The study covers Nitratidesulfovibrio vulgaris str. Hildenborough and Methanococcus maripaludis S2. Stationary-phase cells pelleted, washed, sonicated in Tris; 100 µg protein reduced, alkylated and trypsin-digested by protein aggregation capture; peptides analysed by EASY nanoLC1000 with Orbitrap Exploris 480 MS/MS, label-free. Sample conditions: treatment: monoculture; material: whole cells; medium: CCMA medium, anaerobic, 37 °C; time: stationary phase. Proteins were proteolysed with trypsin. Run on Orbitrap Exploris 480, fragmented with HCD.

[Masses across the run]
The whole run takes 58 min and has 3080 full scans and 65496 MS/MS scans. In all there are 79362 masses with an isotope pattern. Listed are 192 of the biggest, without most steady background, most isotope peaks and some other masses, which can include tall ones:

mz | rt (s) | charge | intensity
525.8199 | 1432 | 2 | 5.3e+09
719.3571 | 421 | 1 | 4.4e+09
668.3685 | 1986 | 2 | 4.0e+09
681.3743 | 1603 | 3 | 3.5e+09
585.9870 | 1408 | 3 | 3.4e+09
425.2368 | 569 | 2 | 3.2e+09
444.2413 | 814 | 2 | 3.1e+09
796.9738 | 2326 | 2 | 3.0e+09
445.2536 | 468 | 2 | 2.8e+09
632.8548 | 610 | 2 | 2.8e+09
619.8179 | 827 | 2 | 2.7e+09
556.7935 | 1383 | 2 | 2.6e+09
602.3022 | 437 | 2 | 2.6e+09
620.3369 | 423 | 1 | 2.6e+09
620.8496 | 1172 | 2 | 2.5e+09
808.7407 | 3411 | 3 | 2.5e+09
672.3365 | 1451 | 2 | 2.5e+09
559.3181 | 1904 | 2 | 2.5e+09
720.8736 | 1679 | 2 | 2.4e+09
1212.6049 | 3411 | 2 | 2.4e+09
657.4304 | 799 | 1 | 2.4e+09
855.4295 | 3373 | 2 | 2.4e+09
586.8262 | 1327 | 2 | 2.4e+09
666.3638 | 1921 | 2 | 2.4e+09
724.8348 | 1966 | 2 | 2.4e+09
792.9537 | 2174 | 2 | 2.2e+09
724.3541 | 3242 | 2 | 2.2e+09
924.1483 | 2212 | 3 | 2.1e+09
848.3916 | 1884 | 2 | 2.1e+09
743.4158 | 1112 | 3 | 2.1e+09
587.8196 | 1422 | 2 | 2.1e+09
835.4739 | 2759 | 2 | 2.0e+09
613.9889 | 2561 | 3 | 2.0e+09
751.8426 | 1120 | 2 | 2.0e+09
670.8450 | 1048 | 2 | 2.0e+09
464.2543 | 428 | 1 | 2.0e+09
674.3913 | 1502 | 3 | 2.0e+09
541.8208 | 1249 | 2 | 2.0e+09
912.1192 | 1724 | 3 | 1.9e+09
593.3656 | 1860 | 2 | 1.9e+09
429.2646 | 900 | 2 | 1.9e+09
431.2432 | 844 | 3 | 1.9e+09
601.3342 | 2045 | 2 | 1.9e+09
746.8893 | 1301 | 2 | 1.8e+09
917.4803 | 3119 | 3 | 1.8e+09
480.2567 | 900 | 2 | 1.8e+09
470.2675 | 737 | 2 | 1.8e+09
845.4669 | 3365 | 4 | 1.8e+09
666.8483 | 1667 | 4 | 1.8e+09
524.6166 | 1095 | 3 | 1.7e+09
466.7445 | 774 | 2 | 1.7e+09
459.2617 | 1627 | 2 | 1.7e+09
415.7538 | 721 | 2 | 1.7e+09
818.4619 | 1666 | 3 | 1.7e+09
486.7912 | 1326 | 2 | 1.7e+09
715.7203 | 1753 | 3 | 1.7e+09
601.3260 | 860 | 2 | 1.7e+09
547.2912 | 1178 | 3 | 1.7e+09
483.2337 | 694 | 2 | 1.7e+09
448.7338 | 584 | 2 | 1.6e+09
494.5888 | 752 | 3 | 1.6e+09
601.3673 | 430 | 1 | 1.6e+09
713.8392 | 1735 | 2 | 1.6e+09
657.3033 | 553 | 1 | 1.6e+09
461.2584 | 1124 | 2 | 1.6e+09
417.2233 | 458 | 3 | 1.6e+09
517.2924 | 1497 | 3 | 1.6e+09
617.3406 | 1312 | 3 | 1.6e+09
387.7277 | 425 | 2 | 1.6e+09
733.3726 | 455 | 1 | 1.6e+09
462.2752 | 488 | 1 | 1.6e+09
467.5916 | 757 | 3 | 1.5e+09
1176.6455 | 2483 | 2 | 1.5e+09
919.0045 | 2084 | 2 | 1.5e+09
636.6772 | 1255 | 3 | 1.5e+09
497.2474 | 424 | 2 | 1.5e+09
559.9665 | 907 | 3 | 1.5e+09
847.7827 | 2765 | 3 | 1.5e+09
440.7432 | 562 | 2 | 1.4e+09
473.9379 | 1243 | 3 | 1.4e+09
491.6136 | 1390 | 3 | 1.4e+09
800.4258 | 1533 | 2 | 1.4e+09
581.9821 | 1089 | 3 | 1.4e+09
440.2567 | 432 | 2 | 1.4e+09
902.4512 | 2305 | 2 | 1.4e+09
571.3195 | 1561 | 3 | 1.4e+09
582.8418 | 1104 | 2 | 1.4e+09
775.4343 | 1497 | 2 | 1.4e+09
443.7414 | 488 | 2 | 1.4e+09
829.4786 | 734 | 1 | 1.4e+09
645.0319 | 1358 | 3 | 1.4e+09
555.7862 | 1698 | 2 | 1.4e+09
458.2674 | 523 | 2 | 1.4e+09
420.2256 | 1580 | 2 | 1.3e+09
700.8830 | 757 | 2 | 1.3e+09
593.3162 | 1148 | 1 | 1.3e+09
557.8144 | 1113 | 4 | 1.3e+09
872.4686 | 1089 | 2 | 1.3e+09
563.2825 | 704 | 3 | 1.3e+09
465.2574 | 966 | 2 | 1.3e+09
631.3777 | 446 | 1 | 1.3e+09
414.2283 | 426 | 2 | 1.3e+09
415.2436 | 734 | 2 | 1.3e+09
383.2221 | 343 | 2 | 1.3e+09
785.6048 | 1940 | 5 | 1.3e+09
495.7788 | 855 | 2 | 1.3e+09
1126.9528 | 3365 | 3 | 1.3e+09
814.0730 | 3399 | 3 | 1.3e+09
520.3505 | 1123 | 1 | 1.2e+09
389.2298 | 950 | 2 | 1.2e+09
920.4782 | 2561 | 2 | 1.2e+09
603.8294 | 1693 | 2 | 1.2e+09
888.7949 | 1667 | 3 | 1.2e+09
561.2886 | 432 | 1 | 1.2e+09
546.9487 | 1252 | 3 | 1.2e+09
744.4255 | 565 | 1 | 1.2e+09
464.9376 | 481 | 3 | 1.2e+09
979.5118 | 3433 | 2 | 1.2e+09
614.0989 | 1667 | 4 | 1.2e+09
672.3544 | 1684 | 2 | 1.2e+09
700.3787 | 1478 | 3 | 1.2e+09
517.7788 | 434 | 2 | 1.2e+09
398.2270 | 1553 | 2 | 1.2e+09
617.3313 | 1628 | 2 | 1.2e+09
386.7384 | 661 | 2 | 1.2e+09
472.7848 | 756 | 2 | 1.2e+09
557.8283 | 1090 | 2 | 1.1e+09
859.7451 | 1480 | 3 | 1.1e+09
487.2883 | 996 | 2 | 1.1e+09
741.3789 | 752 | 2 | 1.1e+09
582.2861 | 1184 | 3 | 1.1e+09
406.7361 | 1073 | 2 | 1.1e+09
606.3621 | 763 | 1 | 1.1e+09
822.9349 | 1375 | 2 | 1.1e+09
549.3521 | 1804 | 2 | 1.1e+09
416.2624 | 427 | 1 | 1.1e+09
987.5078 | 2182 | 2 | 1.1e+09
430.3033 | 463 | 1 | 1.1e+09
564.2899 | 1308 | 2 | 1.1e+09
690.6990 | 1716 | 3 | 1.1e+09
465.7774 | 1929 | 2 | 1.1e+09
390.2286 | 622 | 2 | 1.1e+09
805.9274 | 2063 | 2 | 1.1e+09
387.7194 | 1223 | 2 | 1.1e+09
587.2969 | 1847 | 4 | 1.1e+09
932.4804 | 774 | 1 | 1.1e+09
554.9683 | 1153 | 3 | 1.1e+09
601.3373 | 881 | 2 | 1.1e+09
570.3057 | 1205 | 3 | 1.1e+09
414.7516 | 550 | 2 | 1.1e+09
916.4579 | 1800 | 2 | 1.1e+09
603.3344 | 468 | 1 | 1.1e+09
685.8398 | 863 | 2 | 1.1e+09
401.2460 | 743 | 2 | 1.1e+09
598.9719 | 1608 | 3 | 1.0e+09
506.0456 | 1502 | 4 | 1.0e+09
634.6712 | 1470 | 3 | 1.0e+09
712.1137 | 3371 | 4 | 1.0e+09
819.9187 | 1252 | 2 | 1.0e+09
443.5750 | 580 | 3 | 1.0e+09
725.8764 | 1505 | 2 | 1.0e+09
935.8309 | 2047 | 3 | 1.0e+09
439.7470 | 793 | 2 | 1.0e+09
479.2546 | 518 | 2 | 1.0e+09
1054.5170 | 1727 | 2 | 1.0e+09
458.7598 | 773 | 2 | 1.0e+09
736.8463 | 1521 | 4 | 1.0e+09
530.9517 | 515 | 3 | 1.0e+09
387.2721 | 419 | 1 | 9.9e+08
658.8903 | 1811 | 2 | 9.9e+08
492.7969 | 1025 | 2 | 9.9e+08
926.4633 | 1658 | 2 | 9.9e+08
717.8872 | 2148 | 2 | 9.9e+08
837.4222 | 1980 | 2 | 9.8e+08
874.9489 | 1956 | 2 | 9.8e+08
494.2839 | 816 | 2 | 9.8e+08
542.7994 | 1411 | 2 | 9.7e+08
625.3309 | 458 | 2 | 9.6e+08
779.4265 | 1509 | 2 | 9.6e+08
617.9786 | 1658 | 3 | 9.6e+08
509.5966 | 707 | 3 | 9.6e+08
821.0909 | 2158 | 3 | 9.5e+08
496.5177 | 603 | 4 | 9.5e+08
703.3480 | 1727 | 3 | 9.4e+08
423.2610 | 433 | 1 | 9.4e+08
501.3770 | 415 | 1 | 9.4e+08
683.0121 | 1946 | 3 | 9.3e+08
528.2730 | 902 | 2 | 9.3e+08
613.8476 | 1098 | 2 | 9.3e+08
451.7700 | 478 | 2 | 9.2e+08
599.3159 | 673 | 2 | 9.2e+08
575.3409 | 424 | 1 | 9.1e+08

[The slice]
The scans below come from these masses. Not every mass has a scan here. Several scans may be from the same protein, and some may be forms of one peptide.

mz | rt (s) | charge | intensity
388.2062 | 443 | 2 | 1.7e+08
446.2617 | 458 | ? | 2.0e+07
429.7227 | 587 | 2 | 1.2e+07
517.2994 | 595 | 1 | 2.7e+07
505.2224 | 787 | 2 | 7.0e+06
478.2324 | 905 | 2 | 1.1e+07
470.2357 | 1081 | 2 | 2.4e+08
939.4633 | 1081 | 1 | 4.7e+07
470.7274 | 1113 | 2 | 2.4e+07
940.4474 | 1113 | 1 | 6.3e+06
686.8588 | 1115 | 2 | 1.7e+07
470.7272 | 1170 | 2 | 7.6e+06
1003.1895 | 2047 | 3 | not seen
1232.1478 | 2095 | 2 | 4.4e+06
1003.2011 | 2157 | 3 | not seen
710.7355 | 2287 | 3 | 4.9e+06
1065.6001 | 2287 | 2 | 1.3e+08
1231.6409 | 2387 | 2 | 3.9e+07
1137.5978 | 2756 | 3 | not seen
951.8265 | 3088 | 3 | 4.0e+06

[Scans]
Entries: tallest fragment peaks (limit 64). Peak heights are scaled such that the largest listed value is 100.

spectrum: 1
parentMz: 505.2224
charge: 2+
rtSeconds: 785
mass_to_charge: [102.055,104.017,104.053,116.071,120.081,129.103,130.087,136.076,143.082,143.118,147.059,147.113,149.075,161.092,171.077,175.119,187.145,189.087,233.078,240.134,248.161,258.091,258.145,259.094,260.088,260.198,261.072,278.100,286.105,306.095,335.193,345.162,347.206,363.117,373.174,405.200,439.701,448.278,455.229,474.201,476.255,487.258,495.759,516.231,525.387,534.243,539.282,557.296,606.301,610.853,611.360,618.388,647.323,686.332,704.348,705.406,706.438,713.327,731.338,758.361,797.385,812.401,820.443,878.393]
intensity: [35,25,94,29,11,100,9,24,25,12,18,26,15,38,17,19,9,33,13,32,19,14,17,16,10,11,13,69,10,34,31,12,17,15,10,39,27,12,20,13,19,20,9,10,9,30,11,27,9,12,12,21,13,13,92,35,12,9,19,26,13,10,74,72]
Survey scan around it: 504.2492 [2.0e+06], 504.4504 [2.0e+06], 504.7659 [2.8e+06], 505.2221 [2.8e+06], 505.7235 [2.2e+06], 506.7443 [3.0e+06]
Match: no confident match

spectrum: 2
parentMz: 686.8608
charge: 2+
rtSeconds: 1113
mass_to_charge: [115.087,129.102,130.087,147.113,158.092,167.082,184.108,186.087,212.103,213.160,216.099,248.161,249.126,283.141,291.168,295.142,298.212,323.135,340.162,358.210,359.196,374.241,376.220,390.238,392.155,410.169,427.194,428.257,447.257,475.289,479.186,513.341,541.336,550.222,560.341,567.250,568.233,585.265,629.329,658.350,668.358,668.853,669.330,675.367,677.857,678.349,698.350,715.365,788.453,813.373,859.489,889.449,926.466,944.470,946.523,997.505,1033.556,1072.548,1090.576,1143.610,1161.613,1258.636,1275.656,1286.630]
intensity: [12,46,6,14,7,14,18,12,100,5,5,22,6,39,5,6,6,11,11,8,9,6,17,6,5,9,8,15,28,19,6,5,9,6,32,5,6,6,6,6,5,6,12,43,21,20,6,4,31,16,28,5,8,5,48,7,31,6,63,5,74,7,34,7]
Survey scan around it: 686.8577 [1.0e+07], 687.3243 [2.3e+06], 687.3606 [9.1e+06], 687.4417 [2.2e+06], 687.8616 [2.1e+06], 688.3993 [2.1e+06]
Match: PNAGSSAIDLAQTK
Estimated probability: 99%
Also possible: none
Ions assigned: {"y1-H2O": 129.102, "y1-NH3": 130.087, "y1": 147.113, "int. NA-CO": 158.092, "a2": 184.108, "int. NA": 186.087, "b2": 212.103, "int. AGS": 216.099, "y2": 248.161, "b3": 283.141, "b4-NH3": 323.135, "b4": 340.162, "y3-H2O": 358.210, "y3-NH3": 359.196, "y3": 376.220, "b5-NH3": 410.169, "b5": 427.194, "y4": 447.257, "y5": 560.341, "b7-H2O": 567.250, "b7-NH3": 568.233, "b7": 585.265, "y13-H2O²⁺": 629.329, "y6": 675.367, "precursor-H2O²⁺": 677.857, "precursor-NH3²⁺": 678.349, "b8": 698.350, "y7": 788.453, "b9": 813.373, "y8": 859.489, "b10": 926.466, "y9": 946.523, "b11": 997.505, "y10": 1033.556, "y11": 1090.576, "y12-H2O": 1143.610, "y12": 1161.613, "y13-NH3": 1258.636, "y13": 1275.656}

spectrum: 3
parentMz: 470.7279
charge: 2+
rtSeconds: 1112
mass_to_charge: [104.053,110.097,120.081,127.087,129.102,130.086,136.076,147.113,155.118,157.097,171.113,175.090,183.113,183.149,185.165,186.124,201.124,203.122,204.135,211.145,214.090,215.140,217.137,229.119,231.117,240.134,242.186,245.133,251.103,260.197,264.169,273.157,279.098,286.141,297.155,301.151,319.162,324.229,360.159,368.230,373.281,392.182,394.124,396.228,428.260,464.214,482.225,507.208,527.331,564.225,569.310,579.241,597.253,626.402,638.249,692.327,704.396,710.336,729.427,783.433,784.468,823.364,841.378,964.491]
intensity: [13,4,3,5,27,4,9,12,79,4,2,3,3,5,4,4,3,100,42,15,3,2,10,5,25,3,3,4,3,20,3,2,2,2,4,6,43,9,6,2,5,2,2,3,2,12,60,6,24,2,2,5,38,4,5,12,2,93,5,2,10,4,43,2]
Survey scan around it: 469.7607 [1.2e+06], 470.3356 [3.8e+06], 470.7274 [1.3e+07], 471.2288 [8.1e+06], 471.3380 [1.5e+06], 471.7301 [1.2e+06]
Match: VMLDYDGK
Estimated probability: 99%
Also possible: none
Ions assigned: {"imm(M)": 104.053, "y1-H2O": 129.102, "y1-NH3": 130.086, "imm(Y)": 136.076, "y1": 147.113, "y2-H2O": 186.124, "int. LD-CO": 201.124, "a2": 203.122, "y2": 204.135, "int. ML-CO": 217.137, "int. LD": 229.119, "b2": 231.117, "int. ML": 245.133, "int. DY-CO": 251.103, "int. DY": 279.098, "y3-H2O": 301.151, "y3": 319.162, "int. MLD": 360.159, "int. LDY": 392.182, "int. DYD": 394.124, "y4-H2O": 464.214, "y4": 482.225, "int. LDYD": 507.208, "y5-H2O": 579.241, "y5": 597.253, "y6-H2O": 692.327, "y6": 710.336, "y7-H2O": 823.364, "y7": 841.378}

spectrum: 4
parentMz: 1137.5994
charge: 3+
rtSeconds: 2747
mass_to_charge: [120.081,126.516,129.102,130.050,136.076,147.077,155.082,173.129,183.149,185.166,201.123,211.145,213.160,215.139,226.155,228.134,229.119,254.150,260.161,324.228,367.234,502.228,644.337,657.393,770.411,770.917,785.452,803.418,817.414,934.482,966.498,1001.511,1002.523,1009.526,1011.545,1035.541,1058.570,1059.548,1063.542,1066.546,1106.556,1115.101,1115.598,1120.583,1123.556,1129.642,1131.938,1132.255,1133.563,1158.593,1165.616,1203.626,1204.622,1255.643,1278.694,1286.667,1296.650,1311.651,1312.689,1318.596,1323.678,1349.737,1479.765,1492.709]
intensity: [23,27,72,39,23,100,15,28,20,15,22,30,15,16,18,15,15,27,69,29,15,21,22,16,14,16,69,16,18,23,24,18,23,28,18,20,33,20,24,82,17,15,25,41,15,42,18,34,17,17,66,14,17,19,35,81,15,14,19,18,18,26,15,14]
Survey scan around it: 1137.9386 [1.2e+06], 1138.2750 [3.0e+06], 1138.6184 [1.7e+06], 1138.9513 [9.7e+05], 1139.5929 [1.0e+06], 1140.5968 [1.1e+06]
Match: TAISGKVQPEFGAPGVISFTTPASYTTTLVELQ
Estimated probability: 90%
Also possible: none
Ions assigned: {"imm(F)": 120.081, "y1-NH3": 130.050, "imm(Y)": 136.076, "y1": 147.077, "b2-H2O": 155.082, "int. PGV": 254.150, "y2": 260.161, "int. PGVI": 367.234, "int. QPEF": 502.228, "b7": 657.393, "b16²⁺": 770.411, "b16²⁺+i": 770.917, "b8": 785.452, "b10": 1011.545, "b23-NH3²⁺": 1120.583, "b13": 1286.667}

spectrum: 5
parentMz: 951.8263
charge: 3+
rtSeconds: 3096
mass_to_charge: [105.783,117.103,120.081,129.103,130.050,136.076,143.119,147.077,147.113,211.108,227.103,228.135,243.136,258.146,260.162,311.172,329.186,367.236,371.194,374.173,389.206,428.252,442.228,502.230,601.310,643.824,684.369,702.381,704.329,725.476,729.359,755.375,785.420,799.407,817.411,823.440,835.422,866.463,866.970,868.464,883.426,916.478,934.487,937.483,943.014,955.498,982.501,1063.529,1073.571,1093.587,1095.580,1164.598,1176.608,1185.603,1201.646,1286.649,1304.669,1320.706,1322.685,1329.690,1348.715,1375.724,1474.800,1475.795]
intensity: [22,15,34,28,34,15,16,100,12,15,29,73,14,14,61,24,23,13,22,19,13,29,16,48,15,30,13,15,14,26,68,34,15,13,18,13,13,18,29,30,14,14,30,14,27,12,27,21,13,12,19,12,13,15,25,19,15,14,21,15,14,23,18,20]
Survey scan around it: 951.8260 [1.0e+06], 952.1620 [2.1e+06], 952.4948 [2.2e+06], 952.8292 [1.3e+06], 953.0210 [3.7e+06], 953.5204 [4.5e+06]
Against scan 4, this peptide measures about 557.32 Da lighter. Shared peaks include scan 4's y1 and y2. Moved by the same mass: scan 4's b8 to 228.135 (b2 here), b13 to 729.359 (b7 here).
Match: VQPEFGAPGVISFTTPASYTTTLVELQ
Estimated probability: 90%
Also possible: none
Ions assigned: {"imm(F)": 120.081, "y1-NH3": 130.050, "imm(Y)": 136.076, "y1": 147.077, "b2-NH3": 211.108, "b2": 228.135, "y2-NH3": 243.136, "y2": 260.162, "int. PGVI": 367.236, "y3-H2O": 371.194, "int. PEF": 374.173, "y3": 389.206, "int. QPEF": 502.230, "b7": 729.359, "b9": 883.426, "b10": 982.501, "b11": 1095.580, "b12-H2O": 1164.598, "y12-H2O": 1304.669, "y12": 1322.685, "b13": 1329.690}

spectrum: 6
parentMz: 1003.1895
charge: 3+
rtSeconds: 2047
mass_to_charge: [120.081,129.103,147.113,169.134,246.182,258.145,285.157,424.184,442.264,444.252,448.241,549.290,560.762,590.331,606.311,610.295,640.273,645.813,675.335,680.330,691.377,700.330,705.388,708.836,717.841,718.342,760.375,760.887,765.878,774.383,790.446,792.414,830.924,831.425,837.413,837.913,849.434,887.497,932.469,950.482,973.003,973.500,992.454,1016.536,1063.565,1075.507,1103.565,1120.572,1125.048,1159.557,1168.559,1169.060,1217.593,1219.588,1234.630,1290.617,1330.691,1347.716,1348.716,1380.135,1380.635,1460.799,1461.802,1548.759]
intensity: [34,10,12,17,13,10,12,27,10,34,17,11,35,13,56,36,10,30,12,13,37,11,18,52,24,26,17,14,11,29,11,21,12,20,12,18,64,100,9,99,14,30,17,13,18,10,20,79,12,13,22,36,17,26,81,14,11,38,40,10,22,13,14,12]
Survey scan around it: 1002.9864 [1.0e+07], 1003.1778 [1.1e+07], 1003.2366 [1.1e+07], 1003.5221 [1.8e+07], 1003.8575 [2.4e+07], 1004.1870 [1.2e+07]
Match: ASTTGKESTEQVASGLLINGITGSVGTSDVK
Estimated probability: 60%
Also possible: ASTTGKESTEQVASGILINGITGSVGTSDVK 25%; ASTTGKESTEQVASGLLLNGITGSVGTSDVK 15%
The I/L forms fit the peaks equally well.
Ions assigned, assuming the first: {"y1-H2O": 129.103, "y1": 147.113, "y2": 246.182, "int. KE": 258.145, "int. ING": 285.157, "y4": 448.241, "y5": 549.290, "b11²⁺": 560.762, "y6": 606.311, "b12²⁺": 610.295, "b13²⁺": 645.813, "b7": 675.335, "b14-H2O²⁺": 680.330, "b15-H2O²⁺": 708.836, "b15²⁺": 717.841, "b15²⁺+i": 718.342, "b16²⁺": 774.383, "y8": 792.414, "b17²⁺": 830.924, "y9-H2O": 831.425, "y9": 849.434, "y10-H2O": 932.469, "y10": 950.482, "b20²⁺": 973.003, "b20²⁺+i": 973.500, "b10": 992.454, "y11": 1063.565, "y12-NH3": 1103.565, "b12": 1219.588, "y13": 1234.630, "b13": 1290.617, "y14-NH3": 1330.691, "y14": 1347.716, "y14+i": 1348.716, "y15": 1460.799, "y15+i": 1461.802}

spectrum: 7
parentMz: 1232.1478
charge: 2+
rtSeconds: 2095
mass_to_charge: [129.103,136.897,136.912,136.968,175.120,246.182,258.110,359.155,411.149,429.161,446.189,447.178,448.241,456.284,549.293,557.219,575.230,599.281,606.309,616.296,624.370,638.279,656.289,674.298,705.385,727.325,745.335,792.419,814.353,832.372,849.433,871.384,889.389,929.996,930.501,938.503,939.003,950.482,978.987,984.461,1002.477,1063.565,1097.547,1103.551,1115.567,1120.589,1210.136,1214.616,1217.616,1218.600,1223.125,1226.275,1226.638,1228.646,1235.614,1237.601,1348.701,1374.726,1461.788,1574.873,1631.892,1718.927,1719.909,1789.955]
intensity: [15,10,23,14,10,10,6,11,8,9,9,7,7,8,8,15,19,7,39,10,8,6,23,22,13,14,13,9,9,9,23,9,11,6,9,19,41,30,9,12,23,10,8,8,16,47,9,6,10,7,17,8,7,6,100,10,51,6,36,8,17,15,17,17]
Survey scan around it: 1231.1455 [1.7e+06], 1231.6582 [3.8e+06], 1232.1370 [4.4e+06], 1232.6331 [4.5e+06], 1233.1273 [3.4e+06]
Match: ESTEQVASGLLIN(deam)GITGSVGTSDVK
Estimated probability: 90%
Also possible: none
Ions assigned: {"y1-H2O": 129.103, "y2": 246.182, "int. EQ": 258.110, "int. TEQ": 359.155, "b4-H2O": 429.161, "int. STEQ": 446.189, "b4": 447.178, "y4": 448.241, "y5": 549.293, "b5-H2O": 557.219, "b5": 575.230, "y6": 606.309, "b6-H2O": 656.289, "b6": 674.298, "y7": 705.385, "b7-H2O": 727.325, "b7": 745.335, "y8": 792.419, "b8-H2O": 814.353, "b8": 832.372, "y9": 849.433, "b9-H2O": 871.384, "b9": 889.389, "y10": 950.482, "b10-H2O": 984.461, "b10": 1002.477, "y11": 1063.565, "b11-H2O": 1097.547, "y12-NH3": 1103.551, "b11": 1115.567, "y12": 1120.589, "y13-H2O": 1217.616, "y13-NH3": 1218.600, "precursor-H2O²⁺": 1223.125, "b12": 1228.646, "y13": 1235.614, "y14": 1348.701, "y15": 1461.788, "y16": 1574.873, "y17": 1631.892, "y18": 1718.927, "y19": 1789.955}

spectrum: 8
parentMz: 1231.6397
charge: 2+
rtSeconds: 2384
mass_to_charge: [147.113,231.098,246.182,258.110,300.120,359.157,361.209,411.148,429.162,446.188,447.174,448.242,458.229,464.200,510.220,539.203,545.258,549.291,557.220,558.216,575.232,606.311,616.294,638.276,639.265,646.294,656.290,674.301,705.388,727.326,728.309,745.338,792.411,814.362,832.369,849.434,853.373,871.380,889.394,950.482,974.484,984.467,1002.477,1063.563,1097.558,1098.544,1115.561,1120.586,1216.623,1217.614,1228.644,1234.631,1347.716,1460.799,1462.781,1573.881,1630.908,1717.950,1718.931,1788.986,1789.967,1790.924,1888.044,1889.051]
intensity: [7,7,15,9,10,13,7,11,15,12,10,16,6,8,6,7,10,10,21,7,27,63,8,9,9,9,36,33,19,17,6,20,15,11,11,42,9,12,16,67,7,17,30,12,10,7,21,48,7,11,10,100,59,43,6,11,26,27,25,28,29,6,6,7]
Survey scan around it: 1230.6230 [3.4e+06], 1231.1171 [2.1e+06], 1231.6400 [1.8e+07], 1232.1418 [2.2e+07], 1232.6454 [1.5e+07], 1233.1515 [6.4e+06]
Compared with scan 7, the neutral mass is about 1.02 Da lighter. Recurring here: that scan's y4, y5, y6, y8, y9, y10, y11 and y12. Moved by the same mass: that scan's y15 to 1460.799, y16 to 1573.881, y17 to 1630.908.
Match: ESTEQVASGLLINGITGSVGTSDVK
Estimated probability: 60%
Also possible: ESTEQVASGILINGITGSVGTSDVK 25%; ESTEQVASGLLLNGITGSVGTSDVK 15%
The I/L forms fit the peaks equally well.
Ions assigned, assuming the first: {"y1": 147.113, "int. TE": 231.098, "y2": 246.182, "int. EQ": 258.110, "b3-H2O": 300.120, "int. TEQ": 359.157, "y3": 361.209, "b4-H2O": 429.162, "int. STEQ": 446.188, "b4": 447.174, "y4": 448.242, "int. TEQV": 458.229, "y5": 549.291, "b5-H2O": 557.220, "b5": 575.232, "y6": 606.311, "b6-H2O": 656.290, "b6": 674.301, "b7-H2O": 727.326, "b7-NH3": 728.309, "b7": 745.338, "y8": 792.411, "b8-H2O": 814.362, "b8": 832.369, "y9": 849.434, "b9-H2O": 871.380, "b9": 889.394, "y10": 950.482, "a10": 974.484, "b10-H2O": 984.467, "b10": 1002.477, "y11": 1063.563, "b11-H2O": 1097.558, "b11-NH3": 1098.544, "b11": 1115.561, "y12": 1120.586, "y13-H2O": 1216.623, "y13-NH3": 1217.614, "b12": 1228.644, "y13": 1234.631, "y14": 1347.716, "y15": 1460.799, "y16": 1573.881, "y17": 1630.908, "y18": 1717.950, "y19": 1788.986, "y20": 1888.044, "y20+i": 1889.051}

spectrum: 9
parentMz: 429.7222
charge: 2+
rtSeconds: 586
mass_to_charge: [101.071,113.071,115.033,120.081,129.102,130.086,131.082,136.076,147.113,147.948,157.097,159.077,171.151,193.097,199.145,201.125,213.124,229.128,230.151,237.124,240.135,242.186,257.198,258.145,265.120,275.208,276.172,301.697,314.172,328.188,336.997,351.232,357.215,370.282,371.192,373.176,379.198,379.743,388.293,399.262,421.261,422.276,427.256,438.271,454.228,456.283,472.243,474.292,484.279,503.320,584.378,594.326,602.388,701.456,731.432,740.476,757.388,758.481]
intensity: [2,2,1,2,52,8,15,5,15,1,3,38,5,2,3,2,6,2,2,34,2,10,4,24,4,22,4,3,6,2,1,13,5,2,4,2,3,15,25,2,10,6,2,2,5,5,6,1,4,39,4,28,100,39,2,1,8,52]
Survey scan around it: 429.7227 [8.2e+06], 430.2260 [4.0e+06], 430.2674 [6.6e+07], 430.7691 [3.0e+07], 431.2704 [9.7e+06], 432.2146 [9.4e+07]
Match: TYGDFKK
Estimated probability: 85%
Also possible: none of these 15%
Ions assigned: {"imm(F)": 120.081, "y1-H2O": 129.102, "y1-NH3": 130.086, "imm(Y)": 136.076, "y1": 147.113, "a2": 237.124, "y2-H2O": 257.198, "b2": 265.120, "y2": 275.208, "y6²⁺": 379.198, "y3": 422.276, "y5": 594.326, "y6": 757.388}
Probable second peptide in the scan: TGVVDIKK [z=2] - b2 159.077, b3 258.145, b4 357.215, y3 388.293, b5 472.243, y4 503.320, y5 602.388, y6 701.456, y7 758.481

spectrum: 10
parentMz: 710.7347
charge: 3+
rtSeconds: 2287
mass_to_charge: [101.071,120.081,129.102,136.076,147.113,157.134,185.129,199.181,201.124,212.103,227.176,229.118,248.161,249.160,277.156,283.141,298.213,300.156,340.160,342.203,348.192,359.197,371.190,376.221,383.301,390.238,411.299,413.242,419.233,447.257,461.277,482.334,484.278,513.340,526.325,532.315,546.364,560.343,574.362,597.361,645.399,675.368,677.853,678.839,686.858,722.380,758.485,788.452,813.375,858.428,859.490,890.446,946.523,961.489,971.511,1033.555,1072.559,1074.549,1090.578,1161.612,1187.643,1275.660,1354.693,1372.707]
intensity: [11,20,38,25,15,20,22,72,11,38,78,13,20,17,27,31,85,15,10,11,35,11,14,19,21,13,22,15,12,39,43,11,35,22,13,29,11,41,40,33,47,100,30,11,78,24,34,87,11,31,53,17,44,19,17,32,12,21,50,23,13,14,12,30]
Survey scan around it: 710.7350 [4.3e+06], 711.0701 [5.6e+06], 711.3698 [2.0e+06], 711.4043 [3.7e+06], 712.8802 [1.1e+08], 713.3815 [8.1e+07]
Relative to scan 2, this peptide measures about 757.48 Da heavier. Recurring here: scan 2's y6, y7, y8, y9, y10, y11, y12 and y13.
Match: LLAIYLAPNAGSSAIDLAQTK
Estimated probability: 99%
Also possible: none
Ions assigned: {"imm(Q)": 101.071, "y1-H2O": 129.102, "imm(Y)": 136.076, "y1": 147.113, "a2": 199.181, "int. ID-CO": 201.124, "int. PN": 212.103, "b2": 227.176, "int. ID": 229.118, "y2": 248.161, "int. IY-CO": 249.160, "int. IY": 277.156, "int. APN": 283.141, "b3": 298.213, "int. AID": 300.156, "int. PNAG": 340.160, "int. IDL": 342.203, "int. AIY": 348.192, "y3-NH3": 359.197, "y3": 376.221, "a4": 383.301, "int. IYL": 390.238, "b4": 411.299, "int. AIDL": 413.242, "y4": 447.257, "int. LAIY": 461.277, "a5": 546.364, "y5": 560.343, "b5": 574.362, "y6": 675.368, "y14-H2O²⁺": 677.853, "y14²⁺": 686.858, "y15²⁺": 722.380, "b7": 758.485, "y7": 788.452, "y8": 859.490, "y9": 946.523, "y10": 1033.555, "y11-H2O": 1072.559, "y11": 1090.578, "y12": 1161.612, "y13": 1275.660, "y14-H2O": 1354.693, "y14": 1372.707}
Probable second peptide in the scan: IANAHGFFIAQADMMPLVGK [z=3] - b2 185.129, y5 513.340, b8 858.428, y8 890.446, y9 961.489, b9 971.511

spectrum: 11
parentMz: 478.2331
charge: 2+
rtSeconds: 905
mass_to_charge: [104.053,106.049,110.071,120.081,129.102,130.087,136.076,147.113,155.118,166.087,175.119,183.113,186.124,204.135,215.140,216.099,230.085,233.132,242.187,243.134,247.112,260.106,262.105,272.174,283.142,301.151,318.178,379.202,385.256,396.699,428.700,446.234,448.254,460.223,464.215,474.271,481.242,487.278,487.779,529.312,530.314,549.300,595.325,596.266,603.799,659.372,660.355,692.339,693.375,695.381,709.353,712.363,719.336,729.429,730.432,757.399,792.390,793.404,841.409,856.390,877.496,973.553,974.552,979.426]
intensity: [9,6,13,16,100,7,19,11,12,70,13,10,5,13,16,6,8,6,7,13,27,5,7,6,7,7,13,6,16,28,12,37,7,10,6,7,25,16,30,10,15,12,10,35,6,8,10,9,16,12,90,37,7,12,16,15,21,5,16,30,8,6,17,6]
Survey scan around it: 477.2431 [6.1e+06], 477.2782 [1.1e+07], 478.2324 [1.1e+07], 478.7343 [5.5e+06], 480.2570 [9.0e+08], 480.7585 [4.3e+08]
Match: VM(ox)LDYNGK
Estimated probability: 99%
Also possible: none
Ions assigned: {"imm(M)": 104.053, "y1-H2O": 129.102, "y1-NH3": 130.087, "imm(Y)": 136.076, "y1": 147.113, "b2-CH4SO": 183.113, "y2-H2O": 186.124, "y2": 204.135, "b2": 247.112, "y3-NH3": 301.151, "y3": 318.178, "y7-CH4SO²⁺": 396.699, "y7²⁺": 428.700, "precursor-CH4SO²⁺": 446.234, "y4-NH3": 464.215, "y4": 481.242, "y5": 596.266, "y6": 709.353, "y7-CH4SO": 792.390, "y7": 856.390}

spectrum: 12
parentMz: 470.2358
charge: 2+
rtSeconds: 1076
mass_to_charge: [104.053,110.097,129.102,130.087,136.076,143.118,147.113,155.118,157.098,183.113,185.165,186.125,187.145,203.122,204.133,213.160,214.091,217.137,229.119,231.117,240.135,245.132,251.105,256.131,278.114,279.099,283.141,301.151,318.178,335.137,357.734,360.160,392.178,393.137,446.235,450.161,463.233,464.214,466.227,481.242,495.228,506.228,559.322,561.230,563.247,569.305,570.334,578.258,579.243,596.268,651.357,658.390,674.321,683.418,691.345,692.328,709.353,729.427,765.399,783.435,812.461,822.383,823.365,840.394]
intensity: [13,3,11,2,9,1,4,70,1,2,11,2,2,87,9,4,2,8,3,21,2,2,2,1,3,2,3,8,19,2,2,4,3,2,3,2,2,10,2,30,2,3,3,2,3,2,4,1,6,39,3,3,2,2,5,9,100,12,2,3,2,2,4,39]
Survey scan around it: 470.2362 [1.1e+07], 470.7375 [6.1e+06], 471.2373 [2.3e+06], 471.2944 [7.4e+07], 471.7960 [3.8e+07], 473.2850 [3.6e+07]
Relative to scan 11, the neutral mass is about 15.99 Da lighter. Recurring here: that scan's y1, y2, y3, y4, y5 and y6. Shifted by that mass: that scan's b2 to 231.117, y7 to 840.394.
Match: VMLDYNGK
Estimated probability: 99%
Also possible: none
Ions assigned: {"imm(M)": 104.053, "y1-H2O": 129.102, "y1-NH3": 130.087, "imm(Y)": 136.076, "y1": 147.113, "y2-H2O": 186.125, "a2": 203.122, "y2": 204.133, "int. ML-CO": 217.137, "int. LD": 229.119, "b2": 231.117, "int. ML": 245.132, "int. DY-CO": 251.105, "int. YN": 278.114, "int. DY": 279.099, "y3-NH3": 301.151, "y3": 318.178, "int. YNG": 335.137, "int. MLD": 360.160, "int. DYNG": 450.161, "y4-H2O": 463.233, "y4-NH3": 464.214, "y4": 481.242, "int. LDYN": 506.228, "y5-H2O": 578.258, "y5-NH3": 579.243, "y5": 596.268, "y6-H2O": 691.345, "y6-NH3": 692.328, "y6": 709.353, "y7-H2O": 822.383, "y7-NH3": 823.365, "y7": 840.394}

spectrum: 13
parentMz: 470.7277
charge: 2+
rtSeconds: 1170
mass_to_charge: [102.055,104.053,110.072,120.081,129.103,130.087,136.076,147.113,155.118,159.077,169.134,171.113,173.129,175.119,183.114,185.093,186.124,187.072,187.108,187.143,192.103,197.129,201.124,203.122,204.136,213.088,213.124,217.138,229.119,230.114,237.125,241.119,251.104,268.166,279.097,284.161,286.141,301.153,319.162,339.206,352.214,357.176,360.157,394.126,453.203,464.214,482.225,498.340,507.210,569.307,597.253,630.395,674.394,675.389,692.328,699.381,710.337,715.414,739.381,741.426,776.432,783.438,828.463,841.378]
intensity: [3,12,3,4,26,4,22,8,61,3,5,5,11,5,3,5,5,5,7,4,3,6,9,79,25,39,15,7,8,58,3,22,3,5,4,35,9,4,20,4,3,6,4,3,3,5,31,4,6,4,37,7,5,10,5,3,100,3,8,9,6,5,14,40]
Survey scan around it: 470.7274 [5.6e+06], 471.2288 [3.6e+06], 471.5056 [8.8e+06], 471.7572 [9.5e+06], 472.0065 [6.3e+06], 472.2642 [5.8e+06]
Same precursor as scan 3. Recurring here: scan 3's y1, y2, y3, y4, y5, y6 and y7.
Match: VMLDYDGK
Estimated probability: 99%
Also possible: none
Ions assigned: {"imm(M)": 104.053, "y1-H2O": 129.103, "y1-NH3": 130.087, "imm(Y)": 136.076, "y1": 147.113, "y2-H2O": 186.124, "y2-NH3": 187.108, "int. LD-CO": 201.124, "a2": 203.122, "y2": 204.136, "int. LD": 229.119, "int. DY-CO": 251.104, "int. DY": 279.097, "y3-H2O": 301.153, "y3": 319.162, "int. MLD": 360.157, "int. DYD": 394.126, "y4-H2O": 464.214, "y4": 482.225, "int. LDYD": 507.210, "y5": 597.253, "y6-H2O": 692.328, "y6": 710.337, "y7": 841.378}

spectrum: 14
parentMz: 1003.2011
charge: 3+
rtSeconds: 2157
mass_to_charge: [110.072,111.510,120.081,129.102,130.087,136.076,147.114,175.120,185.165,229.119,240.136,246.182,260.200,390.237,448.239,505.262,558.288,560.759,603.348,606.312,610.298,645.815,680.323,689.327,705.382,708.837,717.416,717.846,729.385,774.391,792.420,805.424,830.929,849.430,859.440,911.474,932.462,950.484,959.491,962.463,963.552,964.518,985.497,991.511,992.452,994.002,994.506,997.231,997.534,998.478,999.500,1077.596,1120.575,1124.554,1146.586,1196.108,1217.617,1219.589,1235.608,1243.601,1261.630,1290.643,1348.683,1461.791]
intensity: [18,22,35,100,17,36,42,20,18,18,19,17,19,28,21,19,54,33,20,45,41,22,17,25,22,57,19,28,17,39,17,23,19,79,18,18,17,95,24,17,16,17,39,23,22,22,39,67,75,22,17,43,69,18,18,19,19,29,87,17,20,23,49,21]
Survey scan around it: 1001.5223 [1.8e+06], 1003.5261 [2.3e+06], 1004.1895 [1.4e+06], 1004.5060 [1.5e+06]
Relative to scan 7, the neutral mass is about 544.30 Da heavier. The peaks in common include that scan's y2, y4, y6, y7, y8, y9, y10 and y12.
Match: ASTTGKESTEQVASGLLINGITGSVGTSDVK
Estimated probability: 50%
Also possible: ASTTGKESTEQVASGILINGITGSVGTSDVK 25%; ASTTGKESTEQVASGLLLNGITGSVGTSDVK 10%
The I/L forms fit the peaks equally well.
Ions assigned, assuming the first: {"y1-H2O": 129.102, "y1-NH3": 130.087, "y1": 147.114, "y2": 246.182, "y4": 448.239, "b11²⁺": 560.759, "y6": 606.312, "b12²⁺": 610.298, "b13²⁺": 645.815, "b14-H2O²⁺": 680.323, "b14²⁺": 689.327, "y7": 705.382, "b15-H2O²⁺": 708.837, "b15²⁺": 717.846, "b16²⁺": 774.391, "y8": 792.420, "b17²⁺": 830.929, "y9": 849.430, "y10-H2O": 932.462, "y10": 950.484, "b10": 992.452, "precursor-NH3³⁺": 997.534, "y12": 1120.575, "y13-NH3": 1217.617, "b12": 1219.589, "b13": 1290.643}

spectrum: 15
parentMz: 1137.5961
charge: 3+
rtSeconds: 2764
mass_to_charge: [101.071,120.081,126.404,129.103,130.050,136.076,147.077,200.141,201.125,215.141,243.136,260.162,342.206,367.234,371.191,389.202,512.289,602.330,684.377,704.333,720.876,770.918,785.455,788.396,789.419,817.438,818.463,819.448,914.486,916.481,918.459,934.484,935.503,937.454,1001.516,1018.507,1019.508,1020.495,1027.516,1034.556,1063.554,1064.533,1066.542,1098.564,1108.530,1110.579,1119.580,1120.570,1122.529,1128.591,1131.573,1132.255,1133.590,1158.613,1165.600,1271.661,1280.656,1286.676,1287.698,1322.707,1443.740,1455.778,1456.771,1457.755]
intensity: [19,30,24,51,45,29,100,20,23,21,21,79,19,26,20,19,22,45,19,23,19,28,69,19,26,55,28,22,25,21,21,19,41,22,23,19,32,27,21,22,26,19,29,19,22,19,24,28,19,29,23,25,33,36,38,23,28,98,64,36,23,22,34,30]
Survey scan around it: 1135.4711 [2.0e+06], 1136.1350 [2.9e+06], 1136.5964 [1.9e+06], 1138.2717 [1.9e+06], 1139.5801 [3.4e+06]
Same precursor as scan 4 and at about the same time. Recurring here: that scan's b8, b13, y1 and y2.
Match: TAISGKVQPEFGAPGVISFTTPASYTTTLVELQ
Estimated probability: 90%
Also possible: none
Ions assigned: {"imm(Q)": 101.071, "imm(F)": 120.081, "y1-NH3": 130.050, "imm(Y)": 136.076, "y1": 147.077, "y2-NH3": 243.136, "y2": 260.162, "int. PGVI": 367.234, "y3-H2O": 371.191, "y3": 389.202, "b15²⁺": 720.876, "b8": 785.455, "b19-NH3²⁺": 935.503, "b23-NH3²⁺": 1120.570, "precursor-H2O³⁺": 1131.573, "b11": 1158.613, "b13": 1286.676, "y12": 1322.707}

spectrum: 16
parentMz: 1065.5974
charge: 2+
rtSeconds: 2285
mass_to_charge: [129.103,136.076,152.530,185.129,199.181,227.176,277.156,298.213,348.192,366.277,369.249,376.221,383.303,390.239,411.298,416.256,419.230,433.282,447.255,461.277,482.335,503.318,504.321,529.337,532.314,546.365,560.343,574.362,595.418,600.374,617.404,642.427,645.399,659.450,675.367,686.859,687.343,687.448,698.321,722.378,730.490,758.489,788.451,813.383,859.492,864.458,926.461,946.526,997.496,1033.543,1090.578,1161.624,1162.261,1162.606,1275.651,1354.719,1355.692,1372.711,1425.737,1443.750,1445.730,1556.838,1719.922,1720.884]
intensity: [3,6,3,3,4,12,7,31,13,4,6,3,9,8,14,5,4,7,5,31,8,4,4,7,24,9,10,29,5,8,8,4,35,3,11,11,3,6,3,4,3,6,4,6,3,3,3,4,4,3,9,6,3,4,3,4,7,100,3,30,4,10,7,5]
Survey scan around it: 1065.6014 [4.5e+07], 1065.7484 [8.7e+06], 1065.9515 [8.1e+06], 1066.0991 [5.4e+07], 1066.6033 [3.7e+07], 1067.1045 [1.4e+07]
Same neutral mass as scan 10, in a different charge state and at about the same time. The peaks in common include that scan's y8, y9, y11, y12, y13, y14, y14²⁺ and y15²⁺.
Match: LLAIYLAPNAGSSAIDLAQTK
Estimated probability: 99%
Also possible: none
Ions assigned: {"y1-H2O": 129.103, "imm(Y)": 136.076, "int. LA": 185.129, "a2": 199.181, "b2": 227.176, "int. IY": 277.156, "b3": 298.213, "int. AIY": 348.192, "y3": 376.221, "a4": 383.303, "int. IYL": 390.239, "b4": 411.298, "y4": 447.255, "int. LAIY": 461.277, "a5": 546.365, "y5": 560.343, "b5": 574.362, "a6": 659.450, "y6": 675.367, "y14²⁺": 686.859, "b6": 687.448, "y15²⁺": 722.378, "a7": 730.490, "b7": 758.489, "y7": 788.451, "y8": 859.492, "y9": 946.526, "y11": 1090.578, "y12": 1161.624, "y13": 1275.651, "y14-NH3": 1355.692, "y14": 1372.711, "y15-H2O": 1425.737, "y15": 1443.750, "y16": 1556.838}

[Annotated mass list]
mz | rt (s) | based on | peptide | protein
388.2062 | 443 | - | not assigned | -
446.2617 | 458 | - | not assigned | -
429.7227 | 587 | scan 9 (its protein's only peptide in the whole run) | TYGDFKK | ehbG (rests on one peptide)
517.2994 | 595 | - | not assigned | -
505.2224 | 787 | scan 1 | not assigned | -
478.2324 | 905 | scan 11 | VM(ox)LDYNGK | flaB1
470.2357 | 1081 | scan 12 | VMLDYNGK | flaB1
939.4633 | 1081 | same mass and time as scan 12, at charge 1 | VMLDYNGK | flaB1
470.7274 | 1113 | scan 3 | VMLDYDGK | flaB1 (or a close relative)
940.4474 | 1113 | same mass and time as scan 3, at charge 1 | VMLDYDGK | flaB1 (or a close relative)
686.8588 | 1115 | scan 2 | PNAGSSAIDLAQTK | flaB1
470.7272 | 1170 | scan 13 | VMLDYDGK | flaB1 (or a close relative)
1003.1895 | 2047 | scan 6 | ASTTGKESTEQVASGLLINGITGSVGTSDVK (I or L uncertain) | flaB1
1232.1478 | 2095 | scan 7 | ESTEQVASGLLIN(deam)GITGSVGTSDVK | flaB1
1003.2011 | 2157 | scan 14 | ASTTGKESTEQVASGLLINGITGSVGTSDVK (I or L uncertain) | flaB1
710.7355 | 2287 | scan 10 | LLAIYLAPNAGSSAIDLAQTK | flaB1
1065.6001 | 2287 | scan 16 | LLAIYLAPNAGSSAIDLAQTK | flaB1
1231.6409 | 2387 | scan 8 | ESTEQVASGLLINGITGSVGTSDVK (I or L uncertain) | flaB1
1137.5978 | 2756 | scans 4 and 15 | TAISGKVQPEFGAPGVISFTTPASYTTTLVELQ | flaB1
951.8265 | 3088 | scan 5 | VQPEFGAPGVISFTTPASYTTTLVELQ | flaB1

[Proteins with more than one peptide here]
- Scans 2, 3, 4, 5, 6, 7, 8, 10, 11, 12, 13, 14, 15 and 16: 8 peptides of Flagellin (flaB1, Q6LWP3). These scans cover residues 99-158 and 231-263 of its 263 residues. 1 of the peptides could also come from a close relative.